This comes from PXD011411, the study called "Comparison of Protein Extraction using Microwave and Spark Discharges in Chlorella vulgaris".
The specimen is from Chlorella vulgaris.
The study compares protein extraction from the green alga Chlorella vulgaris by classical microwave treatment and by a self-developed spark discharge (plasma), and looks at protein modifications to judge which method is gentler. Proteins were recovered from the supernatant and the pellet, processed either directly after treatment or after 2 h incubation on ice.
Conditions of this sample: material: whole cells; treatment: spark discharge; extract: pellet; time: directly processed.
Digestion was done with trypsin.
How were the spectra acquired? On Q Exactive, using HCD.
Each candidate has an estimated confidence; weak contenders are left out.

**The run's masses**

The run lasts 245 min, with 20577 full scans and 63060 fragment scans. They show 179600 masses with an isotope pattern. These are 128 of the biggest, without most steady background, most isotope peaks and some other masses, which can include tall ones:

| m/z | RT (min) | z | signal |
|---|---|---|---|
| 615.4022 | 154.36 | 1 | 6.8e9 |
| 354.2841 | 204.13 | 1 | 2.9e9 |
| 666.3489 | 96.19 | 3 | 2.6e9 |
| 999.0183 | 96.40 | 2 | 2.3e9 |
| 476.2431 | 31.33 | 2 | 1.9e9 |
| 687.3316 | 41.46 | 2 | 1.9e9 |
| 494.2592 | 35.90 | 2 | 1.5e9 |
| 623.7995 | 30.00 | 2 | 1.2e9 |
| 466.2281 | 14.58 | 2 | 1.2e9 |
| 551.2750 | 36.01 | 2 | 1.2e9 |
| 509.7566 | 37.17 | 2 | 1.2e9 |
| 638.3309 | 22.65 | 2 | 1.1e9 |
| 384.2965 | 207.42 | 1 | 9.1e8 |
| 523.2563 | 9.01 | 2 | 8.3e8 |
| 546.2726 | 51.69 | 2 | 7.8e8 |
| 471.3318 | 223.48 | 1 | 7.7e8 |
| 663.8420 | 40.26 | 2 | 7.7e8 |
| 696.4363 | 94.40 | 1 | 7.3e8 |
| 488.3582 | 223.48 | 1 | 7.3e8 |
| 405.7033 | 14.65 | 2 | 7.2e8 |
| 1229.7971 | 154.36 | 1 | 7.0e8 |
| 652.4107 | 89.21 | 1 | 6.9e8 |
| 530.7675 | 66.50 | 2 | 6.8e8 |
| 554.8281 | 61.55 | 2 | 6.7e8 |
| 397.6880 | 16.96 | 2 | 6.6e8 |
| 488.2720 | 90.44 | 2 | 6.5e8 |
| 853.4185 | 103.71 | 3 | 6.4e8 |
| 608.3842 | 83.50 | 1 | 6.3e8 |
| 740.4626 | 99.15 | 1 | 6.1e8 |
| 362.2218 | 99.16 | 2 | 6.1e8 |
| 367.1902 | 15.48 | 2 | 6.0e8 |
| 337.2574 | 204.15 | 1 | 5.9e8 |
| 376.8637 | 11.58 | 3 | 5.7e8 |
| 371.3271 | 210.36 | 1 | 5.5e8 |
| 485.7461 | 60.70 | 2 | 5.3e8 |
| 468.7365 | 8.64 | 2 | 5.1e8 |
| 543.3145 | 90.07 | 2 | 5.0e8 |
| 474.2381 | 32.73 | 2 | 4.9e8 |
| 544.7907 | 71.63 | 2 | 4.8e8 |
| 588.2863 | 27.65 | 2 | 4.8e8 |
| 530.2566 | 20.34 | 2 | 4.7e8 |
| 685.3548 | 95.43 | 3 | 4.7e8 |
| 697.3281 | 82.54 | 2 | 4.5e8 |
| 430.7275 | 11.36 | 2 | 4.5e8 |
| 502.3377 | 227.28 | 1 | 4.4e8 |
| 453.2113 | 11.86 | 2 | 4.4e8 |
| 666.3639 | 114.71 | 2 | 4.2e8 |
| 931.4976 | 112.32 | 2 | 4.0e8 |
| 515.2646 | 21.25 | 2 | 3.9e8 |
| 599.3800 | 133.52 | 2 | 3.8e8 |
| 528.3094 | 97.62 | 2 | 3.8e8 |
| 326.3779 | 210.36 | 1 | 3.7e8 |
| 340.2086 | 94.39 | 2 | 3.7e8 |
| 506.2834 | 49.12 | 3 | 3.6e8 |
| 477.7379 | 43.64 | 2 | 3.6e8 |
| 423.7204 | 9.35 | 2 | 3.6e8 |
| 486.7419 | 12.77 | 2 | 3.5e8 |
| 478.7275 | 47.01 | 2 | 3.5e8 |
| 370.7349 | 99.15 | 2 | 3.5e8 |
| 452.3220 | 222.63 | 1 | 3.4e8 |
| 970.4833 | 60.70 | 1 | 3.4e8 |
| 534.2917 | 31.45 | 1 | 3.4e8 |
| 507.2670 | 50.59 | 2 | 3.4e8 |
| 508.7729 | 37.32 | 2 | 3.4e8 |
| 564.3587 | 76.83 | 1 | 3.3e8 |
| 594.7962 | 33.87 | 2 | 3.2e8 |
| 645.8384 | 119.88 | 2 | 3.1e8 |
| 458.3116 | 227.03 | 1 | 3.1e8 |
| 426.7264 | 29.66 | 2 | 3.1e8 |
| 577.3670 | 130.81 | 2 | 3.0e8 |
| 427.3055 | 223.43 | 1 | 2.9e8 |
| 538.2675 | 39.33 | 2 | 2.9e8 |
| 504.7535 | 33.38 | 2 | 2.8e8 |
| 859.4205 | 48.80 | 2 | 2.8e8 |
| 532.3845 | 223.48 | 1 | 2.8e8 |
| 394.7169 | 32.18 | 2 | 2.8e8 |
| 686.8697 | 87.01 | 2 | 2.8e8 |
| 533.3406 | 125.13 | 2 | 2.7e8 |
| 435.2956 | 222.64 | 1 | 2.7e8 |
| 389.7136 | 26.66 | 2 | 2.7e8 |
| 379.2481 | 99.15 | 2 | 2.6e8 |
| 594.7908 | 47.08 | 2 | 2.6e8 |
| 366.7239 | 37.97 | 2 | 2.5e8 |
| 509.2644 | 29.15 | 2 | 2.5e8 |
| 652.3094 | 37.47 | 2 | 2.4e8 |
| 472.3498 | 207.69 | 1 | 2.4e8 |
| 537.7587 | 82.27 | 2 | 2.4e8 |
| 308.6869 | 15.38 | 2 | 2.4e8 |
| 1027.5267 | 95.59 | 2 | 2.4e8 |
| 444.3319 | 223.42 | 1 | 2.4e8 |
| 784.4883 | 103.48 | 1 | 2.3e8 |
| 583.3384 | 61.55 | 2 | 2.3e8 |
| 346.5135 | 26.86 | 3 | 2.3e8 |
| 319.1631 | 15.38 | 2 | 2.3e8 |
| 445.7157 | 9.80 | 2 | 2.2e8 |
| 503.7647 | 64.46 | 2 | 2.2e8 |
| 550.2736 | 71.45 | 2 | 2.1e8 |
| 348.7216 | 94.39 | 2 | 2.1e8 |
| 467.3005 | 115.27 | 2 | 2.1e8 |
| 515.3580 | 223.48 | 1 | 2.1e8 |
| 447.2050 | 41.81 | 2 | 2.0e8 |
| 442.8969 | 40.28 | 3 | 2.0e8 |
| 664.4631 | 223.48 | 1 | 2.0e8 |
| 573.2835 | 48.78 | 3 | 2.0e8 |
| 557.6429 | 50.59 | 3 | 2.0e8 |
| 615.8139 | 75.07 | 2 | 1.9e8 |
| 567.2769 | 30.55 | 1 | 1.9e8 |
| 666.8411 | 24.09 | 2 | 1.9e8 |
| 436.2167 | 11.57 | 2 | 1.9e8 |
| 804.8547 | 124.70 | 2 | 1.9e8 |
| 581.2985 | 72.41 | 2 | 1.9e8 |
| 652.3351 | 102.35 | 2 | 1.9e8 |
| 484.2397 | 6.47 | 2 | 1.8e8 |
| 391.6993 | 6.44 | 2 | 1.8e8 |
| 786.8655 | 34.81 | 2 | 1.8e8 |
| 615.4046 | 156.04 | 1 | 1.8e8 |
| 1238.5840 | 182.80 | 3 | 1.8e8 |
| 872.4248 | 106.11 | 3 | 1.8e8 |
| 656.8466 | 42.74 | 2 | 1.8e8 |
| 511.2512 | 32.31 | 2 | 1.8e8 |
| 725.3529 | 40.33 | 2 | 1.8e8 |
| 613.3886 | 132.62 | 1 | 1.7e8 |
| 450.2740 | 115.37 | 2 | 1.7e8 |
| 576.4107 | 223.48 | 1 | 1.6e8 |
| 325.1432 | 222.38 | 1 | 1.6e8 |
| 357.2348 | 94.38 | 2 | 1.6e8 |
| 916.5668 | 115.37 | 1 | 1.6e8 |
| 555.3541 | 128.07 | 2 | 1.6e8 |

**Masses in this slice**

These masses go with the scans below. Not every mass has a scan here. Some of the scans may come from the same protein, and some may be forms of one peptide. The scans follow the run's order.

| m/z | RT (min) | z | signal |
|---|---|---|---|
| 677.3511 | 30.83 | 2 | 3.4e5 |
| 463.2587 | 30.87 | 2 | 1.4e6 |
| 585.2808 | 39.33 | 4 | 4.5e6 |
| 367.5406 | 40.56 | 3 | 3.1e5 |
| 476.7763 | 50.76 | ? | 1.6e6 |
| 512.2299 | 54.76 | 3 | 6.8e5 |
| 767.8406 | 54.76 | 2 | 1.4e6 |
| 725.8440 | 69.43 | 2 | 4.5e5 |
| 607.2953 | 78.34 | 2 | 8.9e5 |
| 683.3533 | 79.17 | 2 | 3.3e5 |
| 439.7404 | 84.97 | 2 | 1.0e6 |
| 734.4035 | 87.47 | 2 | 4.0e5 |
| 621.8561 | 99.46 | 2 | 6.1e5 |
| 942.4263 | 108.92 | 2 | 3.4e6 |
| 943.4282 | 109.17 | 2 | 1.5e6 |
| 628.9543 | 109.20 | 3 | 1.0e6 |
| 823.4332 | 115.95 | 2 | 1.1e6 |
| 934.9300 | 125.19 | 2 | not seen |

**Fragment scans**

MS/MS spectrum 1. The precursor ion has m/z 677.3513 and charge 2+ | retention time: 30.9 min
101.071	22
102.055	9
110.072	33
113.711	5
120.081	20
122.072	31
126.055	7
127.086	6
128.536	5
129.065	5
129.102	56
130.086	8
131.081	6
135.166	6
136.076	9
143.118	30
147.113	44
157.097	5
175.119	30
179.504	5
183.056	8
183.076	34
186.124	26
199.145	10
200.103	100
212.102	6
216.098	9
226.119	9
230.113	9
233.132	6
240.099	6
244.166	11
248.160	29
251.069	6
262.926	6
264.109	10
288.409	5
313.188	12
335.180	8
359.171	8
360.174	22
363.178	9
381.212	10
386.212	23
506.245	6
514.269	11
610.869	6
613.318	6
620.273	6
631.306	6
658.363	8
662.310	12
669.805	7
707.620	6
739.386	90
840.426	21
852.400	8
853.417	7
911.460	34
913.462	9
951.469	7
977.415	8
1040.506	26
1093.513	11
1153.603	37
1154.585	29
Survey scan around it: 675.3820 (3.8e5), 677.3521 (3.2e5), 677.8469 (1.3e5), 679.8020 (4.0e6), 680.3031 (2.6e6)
Sequences that fit:
  AQLEATPQGAPNR via the M+1 peak: 99%
Peak assignments:
101.071,imm. Q
102.055,imm. E
175.119,y1
183.076,b2-NH3
200.103,b2
226.119,GAP internal
313.188,b3
386.212,y3
514.269,y5
739.386,y7
840.426,y8
911.460,y9
1040.506,y10
1153.603,y11

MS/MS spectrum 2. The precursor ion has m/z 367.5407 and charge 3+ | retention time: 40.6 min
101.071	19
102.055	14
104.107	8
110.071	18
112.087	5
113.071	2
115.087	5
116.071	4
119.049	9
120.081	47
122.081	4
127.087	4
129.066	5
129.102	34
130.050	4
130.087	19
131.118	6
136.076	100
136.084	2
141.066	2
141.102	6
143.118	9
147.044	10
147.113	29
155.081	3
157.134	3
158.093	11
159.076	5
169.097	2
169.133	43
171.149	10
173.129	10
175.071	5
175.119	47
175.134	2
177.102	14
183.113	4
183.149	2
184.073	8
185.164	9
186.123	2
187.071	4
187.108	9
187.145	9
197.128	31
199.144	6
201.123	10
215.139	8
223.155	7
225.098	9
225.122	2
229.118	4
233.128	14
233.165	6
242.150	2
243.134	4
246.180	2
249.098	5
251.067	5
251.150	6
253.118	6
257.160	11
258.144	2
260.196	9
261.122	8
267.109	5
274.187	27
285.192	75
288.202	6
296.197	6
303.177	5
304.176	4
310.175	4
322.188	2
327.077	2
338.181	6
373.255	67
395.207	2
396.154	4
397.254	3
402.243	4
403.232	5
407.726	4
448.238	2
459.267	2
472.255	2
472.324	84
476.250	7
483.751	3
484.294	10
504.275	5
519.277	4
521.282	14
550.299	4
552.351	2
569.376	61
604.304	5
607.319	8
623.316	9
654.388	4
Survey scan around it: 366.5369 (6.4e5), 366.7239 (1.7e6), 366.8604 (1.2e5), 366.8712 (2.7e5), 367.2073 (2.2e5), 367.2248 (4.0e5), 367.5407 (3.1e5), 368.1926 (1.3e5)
Sequences that fit:
  TGVRVEGVQR: 45%
  something unlisted: 55%
Peak assignments:
101.071,imm. Q
102.055,imm. E
112.087,imm. R-NH3
141.066,b2-H2O
158.093,y1-NH3
159.076,b2
175.119,y1
257.160,b5(2+)
258.144,b3
303.177,y2
402.243,y3
459.267,y4

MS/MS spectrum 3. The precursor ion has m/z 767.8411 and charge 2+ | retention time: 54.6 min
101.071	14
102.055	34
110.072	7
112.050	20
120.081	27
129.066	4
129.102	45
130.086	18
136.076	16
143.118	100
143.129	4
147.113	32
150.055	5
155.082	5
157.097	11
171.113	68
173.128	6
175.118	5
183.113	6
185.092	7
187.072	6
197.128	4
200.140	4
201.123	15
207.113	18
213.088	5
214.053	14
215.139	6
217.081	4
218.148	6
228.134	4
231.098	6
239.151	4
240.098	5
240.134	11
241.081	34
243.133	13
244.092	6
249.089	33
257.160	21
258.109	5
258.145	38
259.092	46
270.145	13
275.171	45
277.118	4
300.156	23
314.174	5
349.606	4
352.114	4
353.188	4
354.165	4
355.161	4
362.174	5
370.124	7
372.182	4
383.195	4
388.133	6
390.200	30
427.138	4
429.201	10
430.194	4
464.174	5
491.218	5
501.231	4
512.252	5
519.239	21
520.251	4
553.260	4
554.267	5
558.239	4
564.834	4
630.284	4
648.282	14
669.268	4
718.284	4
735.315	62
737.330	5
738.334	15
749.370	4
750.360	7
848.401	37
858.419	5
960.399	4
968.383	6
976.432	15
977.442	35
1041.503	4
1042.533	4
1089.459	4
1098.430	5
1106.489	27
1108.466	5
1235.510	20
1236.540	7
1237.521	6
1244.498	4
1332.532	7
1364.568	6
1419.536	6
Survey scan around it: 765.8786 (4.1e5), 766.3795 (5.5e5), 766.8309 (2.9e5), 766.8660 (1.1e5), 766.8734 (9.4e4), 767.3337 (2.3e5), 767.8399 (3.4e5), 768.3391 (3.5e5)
Sequences that fit:
  GLEEEELSEEDQK: 99%
Peak assignments:
101.071,imm. Q
102.055,imm. E
129.102,y1-H2O
130.086,y1-NH3
143.118,a2
147.113,y1
171.113,b2
173.128,LS-CO internal
183.113,LS-H2O internal
201.123,LS internal
215.139,LE-CO internal
217.081,SE internal
231.098,EE-CO internal
241.081,EE-H2O internal
243.133,LE internal
244.092,DQ internal
257.160,y2-H2O
258.145,y2-NH3
259.092,EE internal
275.171,y2
300.156,b3
370.124,EEE-H2O internal
372.182,y3-H2O
388.133,EEE internal
390.200,y3
429.201,b4
501.231,y4-H2O
519.239,y4
558.239,b5
648.282,y5
669.268,b6-H2O
718.284,y6-NH3
735.315,y6
848.401,y7
977.442,y8
1089.459,y9-NH3
1106.489,y9
1235.510,y10
1364.568,y11

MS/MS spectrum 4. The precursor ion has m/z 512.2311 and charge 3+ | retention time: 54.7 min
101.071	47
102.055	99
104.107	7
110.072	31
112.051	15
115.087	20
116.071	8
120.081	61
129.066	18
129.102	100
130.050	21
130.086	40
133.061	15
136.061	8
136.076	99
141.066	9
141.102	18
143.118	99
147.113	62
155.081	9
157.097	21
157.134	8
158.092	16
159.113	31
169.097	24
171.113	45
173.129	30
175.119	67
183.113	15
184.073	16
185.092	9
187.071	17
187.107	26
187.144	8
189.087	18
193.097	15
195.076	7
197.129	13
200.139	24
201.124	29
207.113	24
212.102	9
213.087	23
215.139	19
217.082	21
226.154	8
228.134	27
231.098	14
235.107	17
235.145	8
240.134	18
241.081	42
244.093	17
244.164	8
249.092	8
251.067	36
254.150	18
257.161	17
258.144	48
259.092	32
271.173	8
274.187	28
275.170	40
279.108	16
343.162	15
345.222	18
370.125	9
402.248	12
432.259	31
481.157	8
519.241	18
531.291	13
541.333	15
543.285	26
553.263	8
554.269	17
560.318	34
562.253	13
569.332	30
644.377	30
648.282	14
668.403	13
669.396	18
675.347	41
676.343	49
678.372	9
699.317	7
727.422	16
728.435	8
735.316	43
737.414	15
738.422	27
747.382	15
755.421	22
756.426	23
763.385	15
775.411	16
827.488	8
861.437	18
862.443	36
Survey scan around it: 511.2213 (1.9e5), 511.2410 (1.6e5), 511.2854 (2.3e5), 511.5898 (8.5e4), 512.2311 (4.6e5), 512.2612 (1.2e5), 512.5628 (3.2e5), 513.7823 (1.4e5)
Same neutral mass as scan 3, in a different charge state and at about the same time. The peaks in common include scan 3's b2, y1, y2, y4, y5 and y6.
Sequences that fit:
  GLEEEELSEEDQK: 99%
Peak assignments:
101.071,imm. Q
102.055,imm. E
129.102,y1-H2O
130.086,y1-NH3
143.118,a2
147.113,y1
171.113,b2
257.161,y2-H2O
258.144,y2-NH3
275.170,y2
519.241,y4
648.282,y5
735.316,y6

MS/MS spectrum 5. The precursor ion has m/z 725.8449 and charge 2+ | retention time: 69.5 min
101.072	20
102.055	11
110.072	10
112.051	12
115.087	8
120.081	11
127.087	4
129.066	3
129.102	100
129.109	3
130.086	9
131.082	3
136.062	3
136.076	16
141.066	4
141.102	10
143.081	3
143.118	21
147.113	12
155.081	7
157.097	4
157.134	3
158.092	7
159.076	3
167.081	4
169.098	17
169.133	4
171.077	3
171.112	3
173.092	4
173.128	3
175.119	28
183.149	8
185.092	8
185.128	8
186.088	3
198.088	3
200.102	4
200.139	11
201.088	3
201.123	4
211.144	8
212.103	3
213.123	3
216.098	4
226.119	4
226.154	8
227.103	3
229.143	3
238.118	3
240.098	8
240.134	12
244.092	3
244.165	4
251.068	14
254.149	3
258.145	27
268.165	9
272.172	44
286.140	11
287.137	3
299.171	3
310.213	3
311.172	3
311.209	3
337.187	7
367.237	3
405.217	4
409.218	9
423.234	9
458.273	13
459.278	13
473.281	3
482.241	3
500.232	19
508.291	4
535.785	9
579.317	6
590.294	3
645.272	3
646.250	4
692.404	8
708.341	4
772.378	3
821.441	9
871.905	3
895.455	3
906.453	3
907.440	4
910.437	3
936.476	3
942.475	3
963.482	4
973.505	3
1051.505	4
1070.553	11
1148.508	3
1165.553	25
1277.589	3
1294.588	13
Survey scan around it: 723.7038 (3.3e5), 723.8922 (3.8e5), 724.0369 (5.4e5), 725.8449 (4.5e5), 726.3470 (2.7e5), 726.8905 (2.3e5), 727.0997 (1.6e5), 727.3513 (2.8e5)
Sequences that fit:
  [Carbamidomethyl]-VENDDELAVAYR: 85%
  something unlisted: 15%
Peak assignments:
102.055,imm. E
129.102,a1
136.076,imm. Y
157.097,b1
158.092,y1-NH3
175.119,y1
258.145,a2
286.140,b2
409.218,y3
508.291,y4
692.404,y6
936.476,y8
1051.505,y9
1165.553,y10
1294.588,y11

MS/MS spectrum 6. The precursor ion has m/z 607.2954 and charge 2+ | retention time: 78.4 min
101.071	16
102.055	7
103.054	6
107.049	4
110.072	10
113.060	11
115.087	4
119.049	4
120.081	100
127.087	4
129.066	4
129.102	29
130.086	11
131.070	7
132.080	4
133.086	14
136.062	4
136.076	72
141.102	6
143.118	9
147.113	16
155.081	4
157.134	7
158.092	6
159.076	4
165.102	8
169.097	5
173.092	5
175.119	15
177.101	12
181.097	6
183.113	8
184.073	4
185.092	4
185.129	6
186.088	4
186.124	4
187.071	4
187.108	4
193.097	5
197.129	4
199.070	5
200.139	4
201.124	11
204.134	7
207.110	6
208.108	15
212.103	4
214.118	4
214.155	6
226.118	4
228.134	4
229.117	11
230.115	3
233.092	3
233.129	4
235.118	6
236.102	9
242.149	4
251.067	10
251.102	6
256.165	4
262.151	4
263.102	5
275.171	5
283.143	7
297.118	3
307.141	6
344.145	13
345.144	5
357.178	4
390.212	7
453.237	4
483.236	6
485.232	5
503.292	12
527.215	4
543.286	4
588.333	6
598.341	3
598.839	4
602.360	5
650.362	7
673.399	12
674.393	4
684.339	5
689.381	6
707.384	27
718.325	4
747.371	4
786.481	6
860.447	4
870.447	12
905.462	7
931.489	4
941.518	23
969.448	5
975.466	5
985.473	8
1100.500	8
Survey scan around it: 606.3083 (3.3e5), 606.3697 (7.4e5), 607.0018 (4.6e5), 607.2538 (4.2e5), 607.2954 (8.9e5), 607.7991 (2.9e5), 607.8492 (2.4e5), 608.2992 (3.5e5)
Sequences that fit:
  LDDYGFIQSR: 99%
Peak assignments:
101.071,imm. Q
120.081,imm. F
136.076,imm. Y
158.092,y1-NH3
175.119,y1
201.124,a2
229.117,b2
262.151,y2
344.145,b3
390.212,y3
503.292,y4
650.362,y5
707.384,y6
870.447,y7
985.473,y8
1100.500,y9

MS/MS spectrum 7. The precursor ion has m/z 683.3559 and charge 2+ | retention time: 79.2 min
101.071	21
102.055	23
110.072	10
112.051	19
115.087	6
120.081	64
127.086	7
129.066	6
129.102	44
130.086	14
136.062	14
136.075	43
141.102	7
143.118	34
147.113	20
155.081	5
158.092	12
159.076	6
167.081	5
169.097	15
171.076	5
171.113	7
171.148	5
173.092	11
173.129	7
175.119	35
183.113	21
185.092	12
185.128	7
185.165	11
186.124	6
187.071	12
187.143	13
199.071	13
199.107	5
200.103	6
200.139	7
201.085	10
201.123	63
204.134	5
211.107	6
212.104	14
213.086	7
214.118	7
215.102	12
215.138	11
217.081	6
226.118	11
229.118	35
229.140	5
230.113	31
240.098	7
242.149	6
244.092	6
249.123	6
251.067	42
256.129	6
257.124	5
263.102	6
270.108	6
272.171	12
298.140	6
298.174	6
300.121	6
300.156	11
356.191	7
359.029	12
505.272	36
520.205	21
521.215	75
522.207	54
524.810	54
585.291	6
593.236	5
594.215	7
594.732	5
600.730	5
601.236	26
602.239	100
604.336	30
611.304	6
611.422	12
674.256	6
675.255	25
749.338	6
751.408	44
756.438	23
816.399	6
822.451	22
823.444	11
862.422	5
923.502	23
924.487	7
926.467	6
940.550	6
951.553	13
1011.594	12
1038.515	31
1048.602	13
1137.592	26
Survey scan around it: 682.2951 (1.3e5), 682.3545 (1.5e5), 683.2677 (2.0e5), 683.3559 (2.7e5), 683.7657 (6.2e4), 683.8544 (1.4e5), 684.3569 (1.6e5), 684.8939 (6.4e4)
Sequences that fit:
  EVVDTAFVGSVSR: 99%
Peak assignments:
102.055,a1
120.081,imm. F
158.092,y1-NH3
175.119,y1
201.123,a2
211.107,b2-H2O
229.118,b2
505.272,y5
604.336,y6
751.408,y7
822.451,y8
923.502,y9
1038.515,y10
1137.592,y11

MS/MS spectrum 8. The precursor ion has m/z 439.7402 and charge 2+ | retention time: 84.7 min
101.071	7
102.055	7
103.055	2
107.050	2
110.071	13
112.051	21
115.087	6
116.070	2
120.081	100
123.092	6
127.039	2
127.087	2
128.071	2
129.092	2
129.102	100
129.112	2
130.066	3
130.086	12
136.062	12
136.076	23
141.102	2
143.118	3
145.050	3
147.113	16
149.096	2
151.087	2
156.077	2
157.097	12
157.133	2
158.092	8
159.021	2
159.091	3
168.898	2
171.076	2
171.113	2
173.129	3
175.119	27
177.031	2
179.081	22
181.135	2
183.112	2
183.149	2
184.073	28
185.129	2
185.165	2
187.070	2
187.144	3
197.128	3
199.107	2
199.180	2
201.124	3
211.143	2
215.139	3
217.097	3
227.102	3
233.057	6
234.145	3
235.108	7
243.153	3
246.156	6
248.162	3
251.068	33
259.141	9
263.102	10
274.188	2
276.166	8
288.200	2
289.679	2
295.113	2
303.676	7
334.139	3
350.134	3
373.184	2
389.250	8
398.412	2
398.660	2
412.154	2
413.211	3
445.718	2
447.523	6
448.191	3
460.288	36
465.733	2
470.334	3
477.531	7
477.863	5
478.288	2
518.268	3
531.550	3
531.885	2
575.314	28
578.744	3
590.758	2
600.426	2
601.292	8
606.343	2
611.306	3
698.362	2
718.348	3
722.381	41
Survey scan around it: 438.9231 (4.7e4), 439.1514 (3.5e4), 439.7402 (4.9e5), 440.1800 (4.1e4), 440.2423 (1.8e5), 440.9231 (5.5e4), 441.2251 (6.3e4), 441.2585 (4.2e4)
Sequences that fit:
  GVFDALTR: 99%
Peak assignments:
120.081,imm. F
129.102,a2
129.112,imm. R
157.097,b2
157.133,AL-CO internal
158.092,y1-NH3
175.119,y1
185.129,AL internal
187.070,DA internal
187.144,LT-CO internal
197.128,LT-H2O internal
215.139,LT internal
235.108,FD-CO internal
259.141,y2-NH3
263.102,FD internal
276.166,y2
334.139,FDA internal
389.250,y3
460.288,y4
575.314,y5
722.381,y6

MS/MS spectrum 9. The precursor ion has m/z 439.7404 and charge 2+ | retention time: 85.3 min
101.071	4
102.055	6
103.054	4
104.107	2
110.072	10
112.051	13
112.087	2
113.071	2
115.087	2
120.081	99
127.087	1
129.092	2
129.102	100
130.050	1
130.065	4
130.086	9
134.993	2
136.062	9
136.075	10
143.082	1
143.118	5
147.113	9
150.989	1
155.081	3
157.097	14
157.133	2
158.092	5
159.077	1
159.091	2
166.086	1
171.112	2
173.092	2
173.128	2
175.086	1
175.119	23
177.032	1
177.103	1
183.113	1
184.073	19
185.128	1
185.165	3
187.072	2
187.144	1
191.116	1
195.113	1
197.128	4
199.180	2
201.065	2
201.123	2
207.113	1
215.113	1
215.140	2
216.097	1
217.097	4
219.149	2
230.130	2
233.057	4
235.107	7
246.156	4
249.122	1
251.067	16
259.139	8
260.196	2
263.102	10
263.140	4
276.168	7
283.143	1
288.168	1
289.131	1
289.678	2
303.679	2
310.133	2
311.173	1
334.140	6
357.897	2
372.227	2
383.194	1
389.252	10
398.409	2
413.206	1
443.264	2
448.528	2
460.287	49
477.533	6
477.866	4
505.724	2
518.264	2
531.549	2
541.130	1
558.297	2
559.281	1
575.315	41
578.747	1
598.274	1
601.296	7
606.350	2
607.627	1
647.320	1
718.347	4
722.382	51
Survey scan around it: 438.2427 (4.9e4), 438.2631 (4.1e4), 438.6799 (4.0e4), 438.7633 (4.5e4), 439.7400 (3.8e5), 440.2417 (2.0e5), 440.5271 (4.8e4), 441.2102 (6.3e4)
Same precursor as scan 8. Shared peaks include scan 8's b2, y1, y2, y3, y4, y5 and y6.
Sequences that fit:
  GVFDALTR: 99%
Peak assignments:
112.087,imm. R-NH3
120.081,imm. F
129.102,a2
157.097,b2
157.133,AL-CO internal
158.092,y1-NH3
159.077,DA-CO internal
175.119,y1
185.128,AL internal
187.072,DA internal
187.144,LT-CO internal
197.128,LT-H2O internal
215.140,LT internal
235.107,FD-CO internal
259.139,y2-NH3
263.102,FD internal
276.168,y2
334.140,FDA internal
372.227,y3-NH3
389.252,y3
443.264,y4-NH3
460.287,y4
575.315,y5
722.382,y6

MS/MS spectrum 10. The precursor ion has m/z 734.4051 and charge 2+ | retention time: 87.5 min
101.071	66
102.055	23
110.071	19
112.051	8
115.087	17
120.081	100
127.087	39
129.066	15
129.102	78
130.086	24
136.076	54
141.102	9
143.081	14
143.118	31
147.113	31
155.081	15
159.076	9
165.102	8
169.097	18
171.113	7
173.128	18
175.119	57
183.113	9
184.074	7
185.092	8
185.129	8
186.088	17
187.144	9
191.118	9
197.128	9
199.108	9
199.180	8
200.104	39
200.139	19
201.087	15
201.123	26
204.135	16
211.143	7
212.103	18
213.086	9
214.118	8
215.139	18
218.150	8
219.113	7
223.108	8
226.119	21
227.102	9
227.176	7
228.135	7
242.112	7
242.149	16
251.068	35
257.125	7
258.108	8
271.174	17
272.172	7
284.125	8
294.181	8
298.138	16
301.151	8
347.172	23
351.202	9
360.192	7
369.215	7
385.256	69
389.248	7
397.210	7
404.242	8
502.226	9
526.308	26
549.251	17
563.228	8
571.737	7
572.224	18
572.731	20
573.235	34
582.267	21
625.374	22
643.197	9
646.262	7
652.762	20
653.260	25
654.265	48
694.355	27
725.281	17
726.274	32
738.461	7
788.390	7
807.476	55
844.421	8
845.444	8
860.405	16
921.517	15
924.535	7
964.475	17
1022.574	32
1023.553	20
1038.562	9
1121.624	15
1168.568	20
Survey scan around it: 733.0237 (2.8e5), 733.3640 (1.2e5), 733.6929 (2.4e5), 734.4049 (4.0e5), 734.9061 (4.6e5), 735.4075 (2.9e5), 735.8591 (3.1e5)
Sequences that fit:
  FAQVTNPPIDPLR: 75%
  something unlisted: 25%
Peak assignments:
101.071,imm. Q
120.081,imm. F
175.119,y1
191.118,a2
219.113,b2
271.174,y2-NH3
347.172,b3
385.256,y3
404.242,y7(2+)
807.476,y7
921.517,y8
1022.574,y9
1121.624,y10

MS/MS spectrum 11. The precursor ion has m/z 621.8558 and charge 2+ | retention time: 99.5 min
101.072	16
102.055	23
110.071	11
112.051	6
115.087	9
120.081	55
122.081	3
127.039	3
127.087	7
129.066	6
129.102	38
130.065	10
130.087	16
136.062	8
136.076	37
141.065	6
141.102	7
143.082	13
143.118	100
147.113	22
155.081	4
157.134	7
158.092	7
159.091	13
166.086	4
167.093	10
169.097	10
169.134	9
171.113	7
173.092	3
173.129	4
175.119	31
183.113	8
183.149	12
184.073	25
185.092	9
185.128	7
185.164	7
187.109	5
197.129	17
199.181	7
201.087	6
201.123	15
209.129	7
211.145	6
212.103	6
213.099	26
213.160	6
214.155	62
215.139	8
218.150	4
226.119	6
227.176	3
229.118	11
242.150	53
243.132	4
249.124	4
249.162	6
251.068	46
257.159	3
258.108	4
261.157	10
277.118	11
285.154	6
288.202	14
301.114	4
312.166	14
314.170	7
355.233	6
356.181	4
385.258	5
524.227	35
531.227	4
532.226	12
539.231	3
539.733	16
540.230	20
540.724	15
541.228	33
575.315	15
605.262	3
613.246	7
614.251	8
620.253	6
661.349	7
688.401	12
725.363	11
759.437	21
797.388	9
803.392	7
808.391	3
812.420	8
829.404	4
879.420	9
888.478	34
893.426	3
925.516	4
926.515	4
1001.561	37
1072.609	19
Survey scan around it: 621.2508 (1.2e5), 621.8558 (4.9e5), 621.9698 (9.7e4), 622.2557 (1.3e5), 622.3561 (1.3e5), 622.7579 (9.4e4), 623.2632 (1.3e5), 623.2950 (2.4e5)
Sequences that fit:
  [Carbamidomethyl]-LAIEALGTEIR: 85%
  something unlisted: 15%
Peak assignments:
102.055,imm. E
143.118,a1
158.092,y1-NH3
171.113,b1
175.119,y1
214.155,a2
242.150,b2
288.202,y2
314.170,AIE internal
355.233,b3
575.315,y5
688.401,y6
759.437,y7
888.478,y8
1001.561,y9
1072.609,y10

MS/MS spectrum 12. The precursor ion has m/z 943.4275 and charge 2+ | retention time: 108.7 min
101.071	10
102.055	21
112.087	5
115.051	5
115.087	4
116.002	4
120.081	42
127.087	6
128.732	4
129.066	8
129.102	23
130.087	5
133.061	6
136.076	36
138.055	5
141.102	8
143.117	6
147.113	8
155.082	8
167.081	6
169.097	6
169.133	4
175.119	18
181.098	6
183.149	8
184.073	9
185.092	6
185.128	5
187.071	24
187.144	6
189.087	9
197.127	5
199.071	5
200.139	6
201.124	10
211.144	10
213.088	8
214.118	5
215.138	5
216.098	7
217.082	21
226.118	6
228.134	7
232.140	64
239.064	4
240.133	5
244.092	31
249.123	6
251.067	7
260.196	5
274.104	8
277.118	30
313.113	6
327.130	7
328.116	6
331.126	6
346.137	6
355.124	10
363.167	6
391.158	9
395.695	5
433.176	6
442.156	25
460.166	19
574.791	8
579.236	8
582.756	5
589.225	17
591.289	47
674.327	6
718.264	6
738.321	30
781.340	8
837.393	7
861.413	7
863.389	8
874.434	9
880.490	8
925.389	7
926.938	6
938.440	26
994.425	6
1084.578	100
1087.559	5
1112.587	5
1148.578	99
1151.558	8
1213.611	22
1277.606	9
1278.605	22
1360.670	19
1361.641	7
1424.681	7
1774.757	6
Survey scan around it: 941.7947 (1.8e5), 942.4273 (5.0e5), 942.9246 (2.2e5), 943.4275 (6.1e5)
Sequences that fit:
  SEGGEFEPLTVM[Oxidation]PFDGR via the M+2 peak: 99%
Peak assignments:
102.055,imm. E
112.087,imm. R-NH3
120.081,imm. F
175.119,y1
189.087,a2
199.071,b2-H2O
217.082,b2
232.140,y2
244.092,EGG internal
274.104,b3
313.113,b4-H2O
331.126,b4
391.158,GGEF internal
442.156,b5-H2O
460.166,b5
574.791,y10(2+)
589.225,b6-H2O
591.289,y5
674.327,y6-CH4SO
718.264,b7-H2O
738.321,y6
837.393,y7
938.440,y8
1084.578,y10-CH4SO
1148.578,y10
1424.681,y12

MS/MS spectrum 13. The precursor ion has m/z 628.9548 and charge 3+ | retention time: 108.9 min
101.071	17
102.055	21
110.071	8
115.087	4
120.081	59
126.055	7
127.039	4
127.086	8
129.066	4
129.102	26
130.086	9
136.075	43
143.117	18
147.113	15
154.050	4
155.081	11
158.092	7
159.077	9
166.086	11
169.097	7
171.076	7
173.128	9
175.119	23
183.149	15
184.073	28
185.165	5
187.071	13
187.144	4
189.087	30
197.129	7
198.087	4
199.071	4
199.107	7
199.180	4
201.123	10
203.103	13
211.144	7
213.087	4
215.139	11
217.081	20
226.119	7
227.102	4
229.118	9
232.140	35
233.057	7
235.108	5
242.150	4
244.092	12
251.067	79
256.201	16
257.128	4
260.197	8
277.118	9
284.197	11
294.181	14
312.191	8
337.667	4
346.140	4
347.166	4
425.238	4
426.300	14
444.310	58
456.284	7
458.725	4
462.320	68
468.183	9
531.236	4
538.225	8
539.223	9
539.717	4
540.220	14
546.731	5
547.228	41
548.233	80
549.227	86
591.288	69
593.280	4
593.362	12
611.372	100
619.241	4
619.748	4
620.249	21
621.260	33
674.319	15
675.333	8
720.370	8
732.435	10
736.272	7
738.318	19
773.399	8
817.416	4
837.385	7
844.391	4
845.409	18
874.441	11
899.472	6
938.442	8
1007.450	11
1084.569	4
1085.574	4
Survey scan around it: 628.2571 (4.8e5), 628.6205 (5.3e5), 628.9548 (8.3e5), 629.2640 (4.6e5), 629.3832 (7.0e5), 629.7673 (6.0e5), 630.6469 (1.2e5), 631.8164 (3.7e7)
Sequences that fit:
  SEGGEFEPLTVM[Oxidation]PFDGR via the M+1 peak: 99%
Peak assignments:
102.055,imm. E
120.081,imm. F
158.092,y1-NH3
175.119,y1
189.087,a2
199.071,b2-H2O
217.081,b2
232.140,y2
347.166,y3
591.288,y5
674.319,y6-CH4SO
736.272,b7
738.318,y6
837.385,y7
874.441,y8-CH4SO
938.442,y8
1084.569,y10-CH4SO
1085.574,y10-CH4SO 13C

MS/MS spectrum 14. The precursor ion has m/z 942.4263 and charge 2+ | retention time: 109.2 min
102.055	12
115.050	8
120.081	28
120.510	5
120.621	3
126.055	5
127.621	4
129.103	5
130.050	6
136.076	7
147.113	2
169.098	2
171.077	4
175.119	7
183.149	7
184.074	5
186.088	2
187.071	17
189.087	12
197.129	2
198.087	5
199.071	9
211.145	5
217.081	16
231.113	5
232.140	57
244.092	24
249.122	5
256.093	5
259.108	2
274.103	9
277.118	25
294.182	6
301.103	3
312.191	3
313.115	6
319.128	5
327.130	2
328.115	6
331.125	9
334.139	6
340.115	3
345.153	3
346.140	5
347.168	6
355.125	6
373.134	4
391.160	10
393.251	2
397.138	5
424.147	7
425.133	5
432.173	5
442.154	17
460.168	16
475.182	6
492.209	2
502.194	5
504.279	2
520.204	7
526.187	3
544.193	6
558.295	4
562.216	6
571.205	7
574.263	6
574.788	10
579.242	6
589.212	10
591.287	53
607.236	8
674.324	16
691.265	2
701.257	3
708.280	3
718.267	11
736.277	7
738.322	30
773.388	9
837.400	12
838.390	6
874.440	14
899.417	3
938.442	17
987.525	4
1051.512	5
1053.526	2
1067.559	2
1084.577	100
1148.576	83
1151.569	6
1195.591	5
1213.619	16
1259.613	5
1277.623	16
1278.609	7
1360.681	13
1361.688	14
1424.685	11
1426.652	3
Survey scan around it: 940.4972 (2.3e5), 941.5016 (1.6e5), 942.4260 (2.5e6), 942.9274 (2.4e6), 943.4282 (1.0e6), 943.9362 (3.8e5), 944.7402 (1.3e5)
Sequences that fit:
  SEGGEFEPLTVM[Oxidation]PFDGR: 99%
Peak assignments:
102.055,imm. E
115.050,GG internal
120.081,imm. F
175.119,y1
183.149,PL-CO internal
187.071,EG internal
189.087,a2
199.071,b2-H2O
211.145,PL internal
217.081,b2
232.140,y2
244.092,EGG internal
249.122,EF-CO internal
256.093,b3-H2O
259.108,EF-H2O internal
274.103,b3
277.118,EF internal
294.182,PLT-H2O internal
312.191,PLT internal
313.115,b4-H2O
331.125,b4
334.139,GEF internal
347.168,y3
373.134,EGGE internal
391.160,GGEF internal
432.173,a5
442.154,b5-H2O
460.168,b5
558.295,PLTVM[Oxidation] internal
574.263,y5-NH3
574.788,y10(2+)
579.242,a6
591.287,y5
607.236,b6
674.324,y6-CH4SO
708.280,a7
718.267,b7-H2O
736.277,b7
738.322,y6
773.388,y7-CH4SO
874.440,y8-CH4SO
938.442,y8
987.525,y9-CH4SO
1084.577,y10-CH4SO
1148.576,y10
1213.619,y11-CH4SO
1259.613,y11-H2O
1277.623,y11
1360.681,y12-CH4SO
1361.688,y12-CH4SO 13C
1424.685,y12

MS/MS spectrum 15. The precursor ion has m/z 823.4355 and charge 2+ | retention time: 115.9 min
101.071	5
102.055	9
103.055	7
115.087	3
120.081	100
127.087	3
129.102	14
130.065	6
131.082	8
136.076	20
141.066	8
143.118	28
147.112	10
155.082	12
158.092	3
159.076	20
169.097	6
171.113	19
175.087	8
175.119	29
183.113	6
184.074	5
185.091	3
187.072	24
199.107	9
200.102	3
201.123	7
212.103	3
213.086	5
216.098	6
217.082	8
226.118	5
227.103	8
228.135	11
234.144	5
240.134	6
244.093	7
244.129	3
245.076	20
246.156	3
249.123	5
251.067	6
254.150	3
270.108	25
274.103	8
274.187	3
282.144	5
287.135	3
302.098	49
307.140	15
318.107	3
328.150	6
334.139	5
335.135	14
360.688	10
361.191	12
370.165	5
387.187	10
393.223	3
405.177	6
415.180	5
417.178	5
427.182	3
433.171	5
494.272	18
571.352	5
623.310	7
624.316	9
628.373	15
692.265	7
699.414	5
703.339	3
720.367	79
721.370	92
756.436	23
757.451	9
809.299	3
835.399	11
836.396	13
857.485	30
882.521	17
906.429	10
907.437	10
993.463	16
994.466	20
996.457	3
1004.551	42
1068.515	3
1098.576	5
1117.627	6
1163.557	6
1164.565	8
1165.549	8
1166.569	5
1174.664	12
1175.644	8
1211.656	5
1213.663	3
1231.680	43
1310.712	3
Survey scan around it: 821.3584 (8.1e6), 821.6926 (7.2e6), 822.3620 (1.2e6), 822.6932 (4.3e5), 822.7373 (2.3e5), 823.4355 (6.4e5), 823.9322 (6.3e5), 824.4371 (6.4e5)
Sequences that fit:
  DEGIGGLFTGAGPTVVR: 90%
Peak assignments:
102.055,imm. E
120.081,imm. F
158.092,y1-NH3
175.119,y1
217.082,a2
226.118,AGP internal
228.135,GIG internal
245.076,b2
274.103,a3
274.187,y2
287.135,TGAG internal
302.098,b3
387.187,a4
415.180,b4
571.352,y5
628.373,y6
699.414,y7
756.436,y8
857.485,y9
1004.551,y10
1117.627,y11
1174.664,y12
1213.663,y13-H2O
1231.680,y13

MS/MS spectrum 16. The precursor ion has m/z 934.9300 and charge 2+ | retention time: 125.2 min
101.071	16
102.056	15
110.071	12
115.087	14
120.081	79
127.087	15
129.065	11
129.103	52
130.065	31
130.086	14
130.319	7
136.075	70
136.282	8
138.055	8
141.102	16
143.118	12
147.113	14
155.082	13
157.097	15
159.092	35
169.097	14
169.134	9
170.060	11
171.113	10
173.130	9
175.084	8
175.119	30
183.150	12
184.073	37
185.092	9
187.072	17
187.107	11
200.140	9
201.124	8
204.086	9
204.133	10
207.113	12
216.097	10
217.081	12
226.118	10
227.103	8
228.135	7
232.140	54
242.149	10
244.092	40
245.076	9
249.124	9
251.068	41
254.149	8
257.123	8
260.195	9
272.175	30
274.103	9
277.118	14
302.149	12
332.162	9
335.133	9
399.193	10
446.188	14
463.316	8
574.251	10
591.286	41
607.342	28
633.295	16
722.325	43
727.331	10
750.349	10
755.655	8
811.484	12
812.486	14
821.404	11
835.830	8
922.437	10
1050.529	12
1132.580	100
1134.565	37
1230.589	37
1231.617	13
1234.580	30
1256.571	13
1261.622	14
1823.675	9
Sequences that fit:
  SEGGEFEPLTVMPFDGR via the M+1 peak: 99%
Peak assignments:
102.056,imm. E
120.081,imm. F
175.119,y1
217.081,b2
232.140,y2
244.092,EGG internal
274.103,b3
332.162,TVM internal
591.286,y5
722.325,y6
922.437,y8
1132.580,y10
1261.622,y11

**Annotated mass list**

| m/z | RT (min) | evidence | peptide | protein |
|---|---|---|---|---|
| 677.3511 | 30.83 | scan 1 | AQLEATPQGAPNR via the M+1 peak | 26S proteasome non-ATPase regulatory subunit 2 homolog (A0A9D4TGU9) |
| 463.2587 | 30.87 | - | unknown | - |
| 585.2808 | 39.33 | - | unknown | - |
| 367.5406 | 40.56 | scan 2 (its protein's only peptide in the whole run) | TGVRVEGVQR (only a guess) | Uncharacterized protein (A0A9D4YSR5), if the peptide is right (rests on one peptide) |
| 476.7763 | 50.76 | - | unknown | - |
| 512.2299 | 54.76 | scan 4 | GLEEEELSEEDQK | 26S proteasome non-ATPase regulatory subunit 2 homolog (A0A9D4TGU9) |
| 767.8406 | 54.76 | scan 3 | GLEEEELSEEDQK | 26S proteasome non-ATPase regulatory subunit 2 homolog (A0A9D4TGU9) |
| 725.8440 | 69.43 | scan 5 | [Carbamidomethyl]-VENDDELAVAYR | Ubiquitin-like domain-containing protein (A0A9D4TUX8) |
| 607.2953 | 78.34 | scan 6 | LDDYGFIQSR | Uracil-DNA glycosylase (A0A9D4TKN0) |
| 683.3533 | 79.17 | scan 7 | EVVDTAFVGSVSR | Uracil-DNA glycosylase (A0A9D4TKN0) |
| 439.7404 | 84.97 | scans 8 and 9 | GVFDALTR | Uncharacterized protein (A0A9D4TTT1) |
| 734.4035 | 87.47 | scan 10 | FAQVTNPPIDPLR (uncertain) | Uracil-DNA glycosylase (A0A9D4TKN0), if the peptide is right |
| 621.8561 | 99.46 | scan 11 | [Carbamidomethyl]-LAIEALGTEIR | 26S proteasome non-ATPase regulatory subunit 2 homolog (A0A9D4TGU9) |
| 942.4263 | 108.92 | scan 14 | SEGGEFEPLTVM[Oxidation]PFDGR | Ubiquitin-like domain-containing protein (A0A9D4TUX8) |
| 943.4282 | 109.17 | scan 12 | SEGGEFEPLTVM[Oxidation]PFDGR via the M+2 peak | Ubiquitin-like domain-containing protein (A0A9D4TUX8) |
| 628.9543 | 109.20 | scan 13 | SEGGEFEPLTVM[Oxidation]PFDGR via the M+1 peak | Ubiquitin-like domain-containing protein (A0A9D4TUX8) |
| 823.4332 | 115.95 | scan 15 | DEGIGGLFTGAGPTVVR | Uncharacterized protein (A0A9D4TTT1) |
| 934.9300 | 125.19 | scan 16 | SEGGEFEPLTVMPFDGR via the M+1 peak | Ubiquitin-like domain-containing protein (A0A9D4TUX8) |

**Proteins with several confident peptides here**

- Scans 1, 3, 4 and 11: 3 peptides of 26S proteasome non-ATPase regulatory subunit 2 homolog (D9Q98_008935, A0A9D4TGU9). These scans cover residues 25-37, 59-69 and 94-106 of its 892 residues.
- Scans 5, 12, 13, 14 and 16: 2 peptides of Ubiquitin-like domain-containing protein (D9Q98_001628, A0A9D4TUX8). These scans cover residues 62-90 of its 100 residues.
- Scans 6 and 7: 2 peptides of Uracil-DNA glycosylase (D9Q98_006537, A0A9D4TKN0). These scans cover residues 1123-1135 and 1164-1173 of its 1905 residues. Scan 10 may belong here too.
- Scans 8, 9 and 15: 2 peptides of Uncharacterized protein (D9Q98_002580, A0A9D4TTT1). These scans cover residues 167-174 and 178-194 of its 316 residues.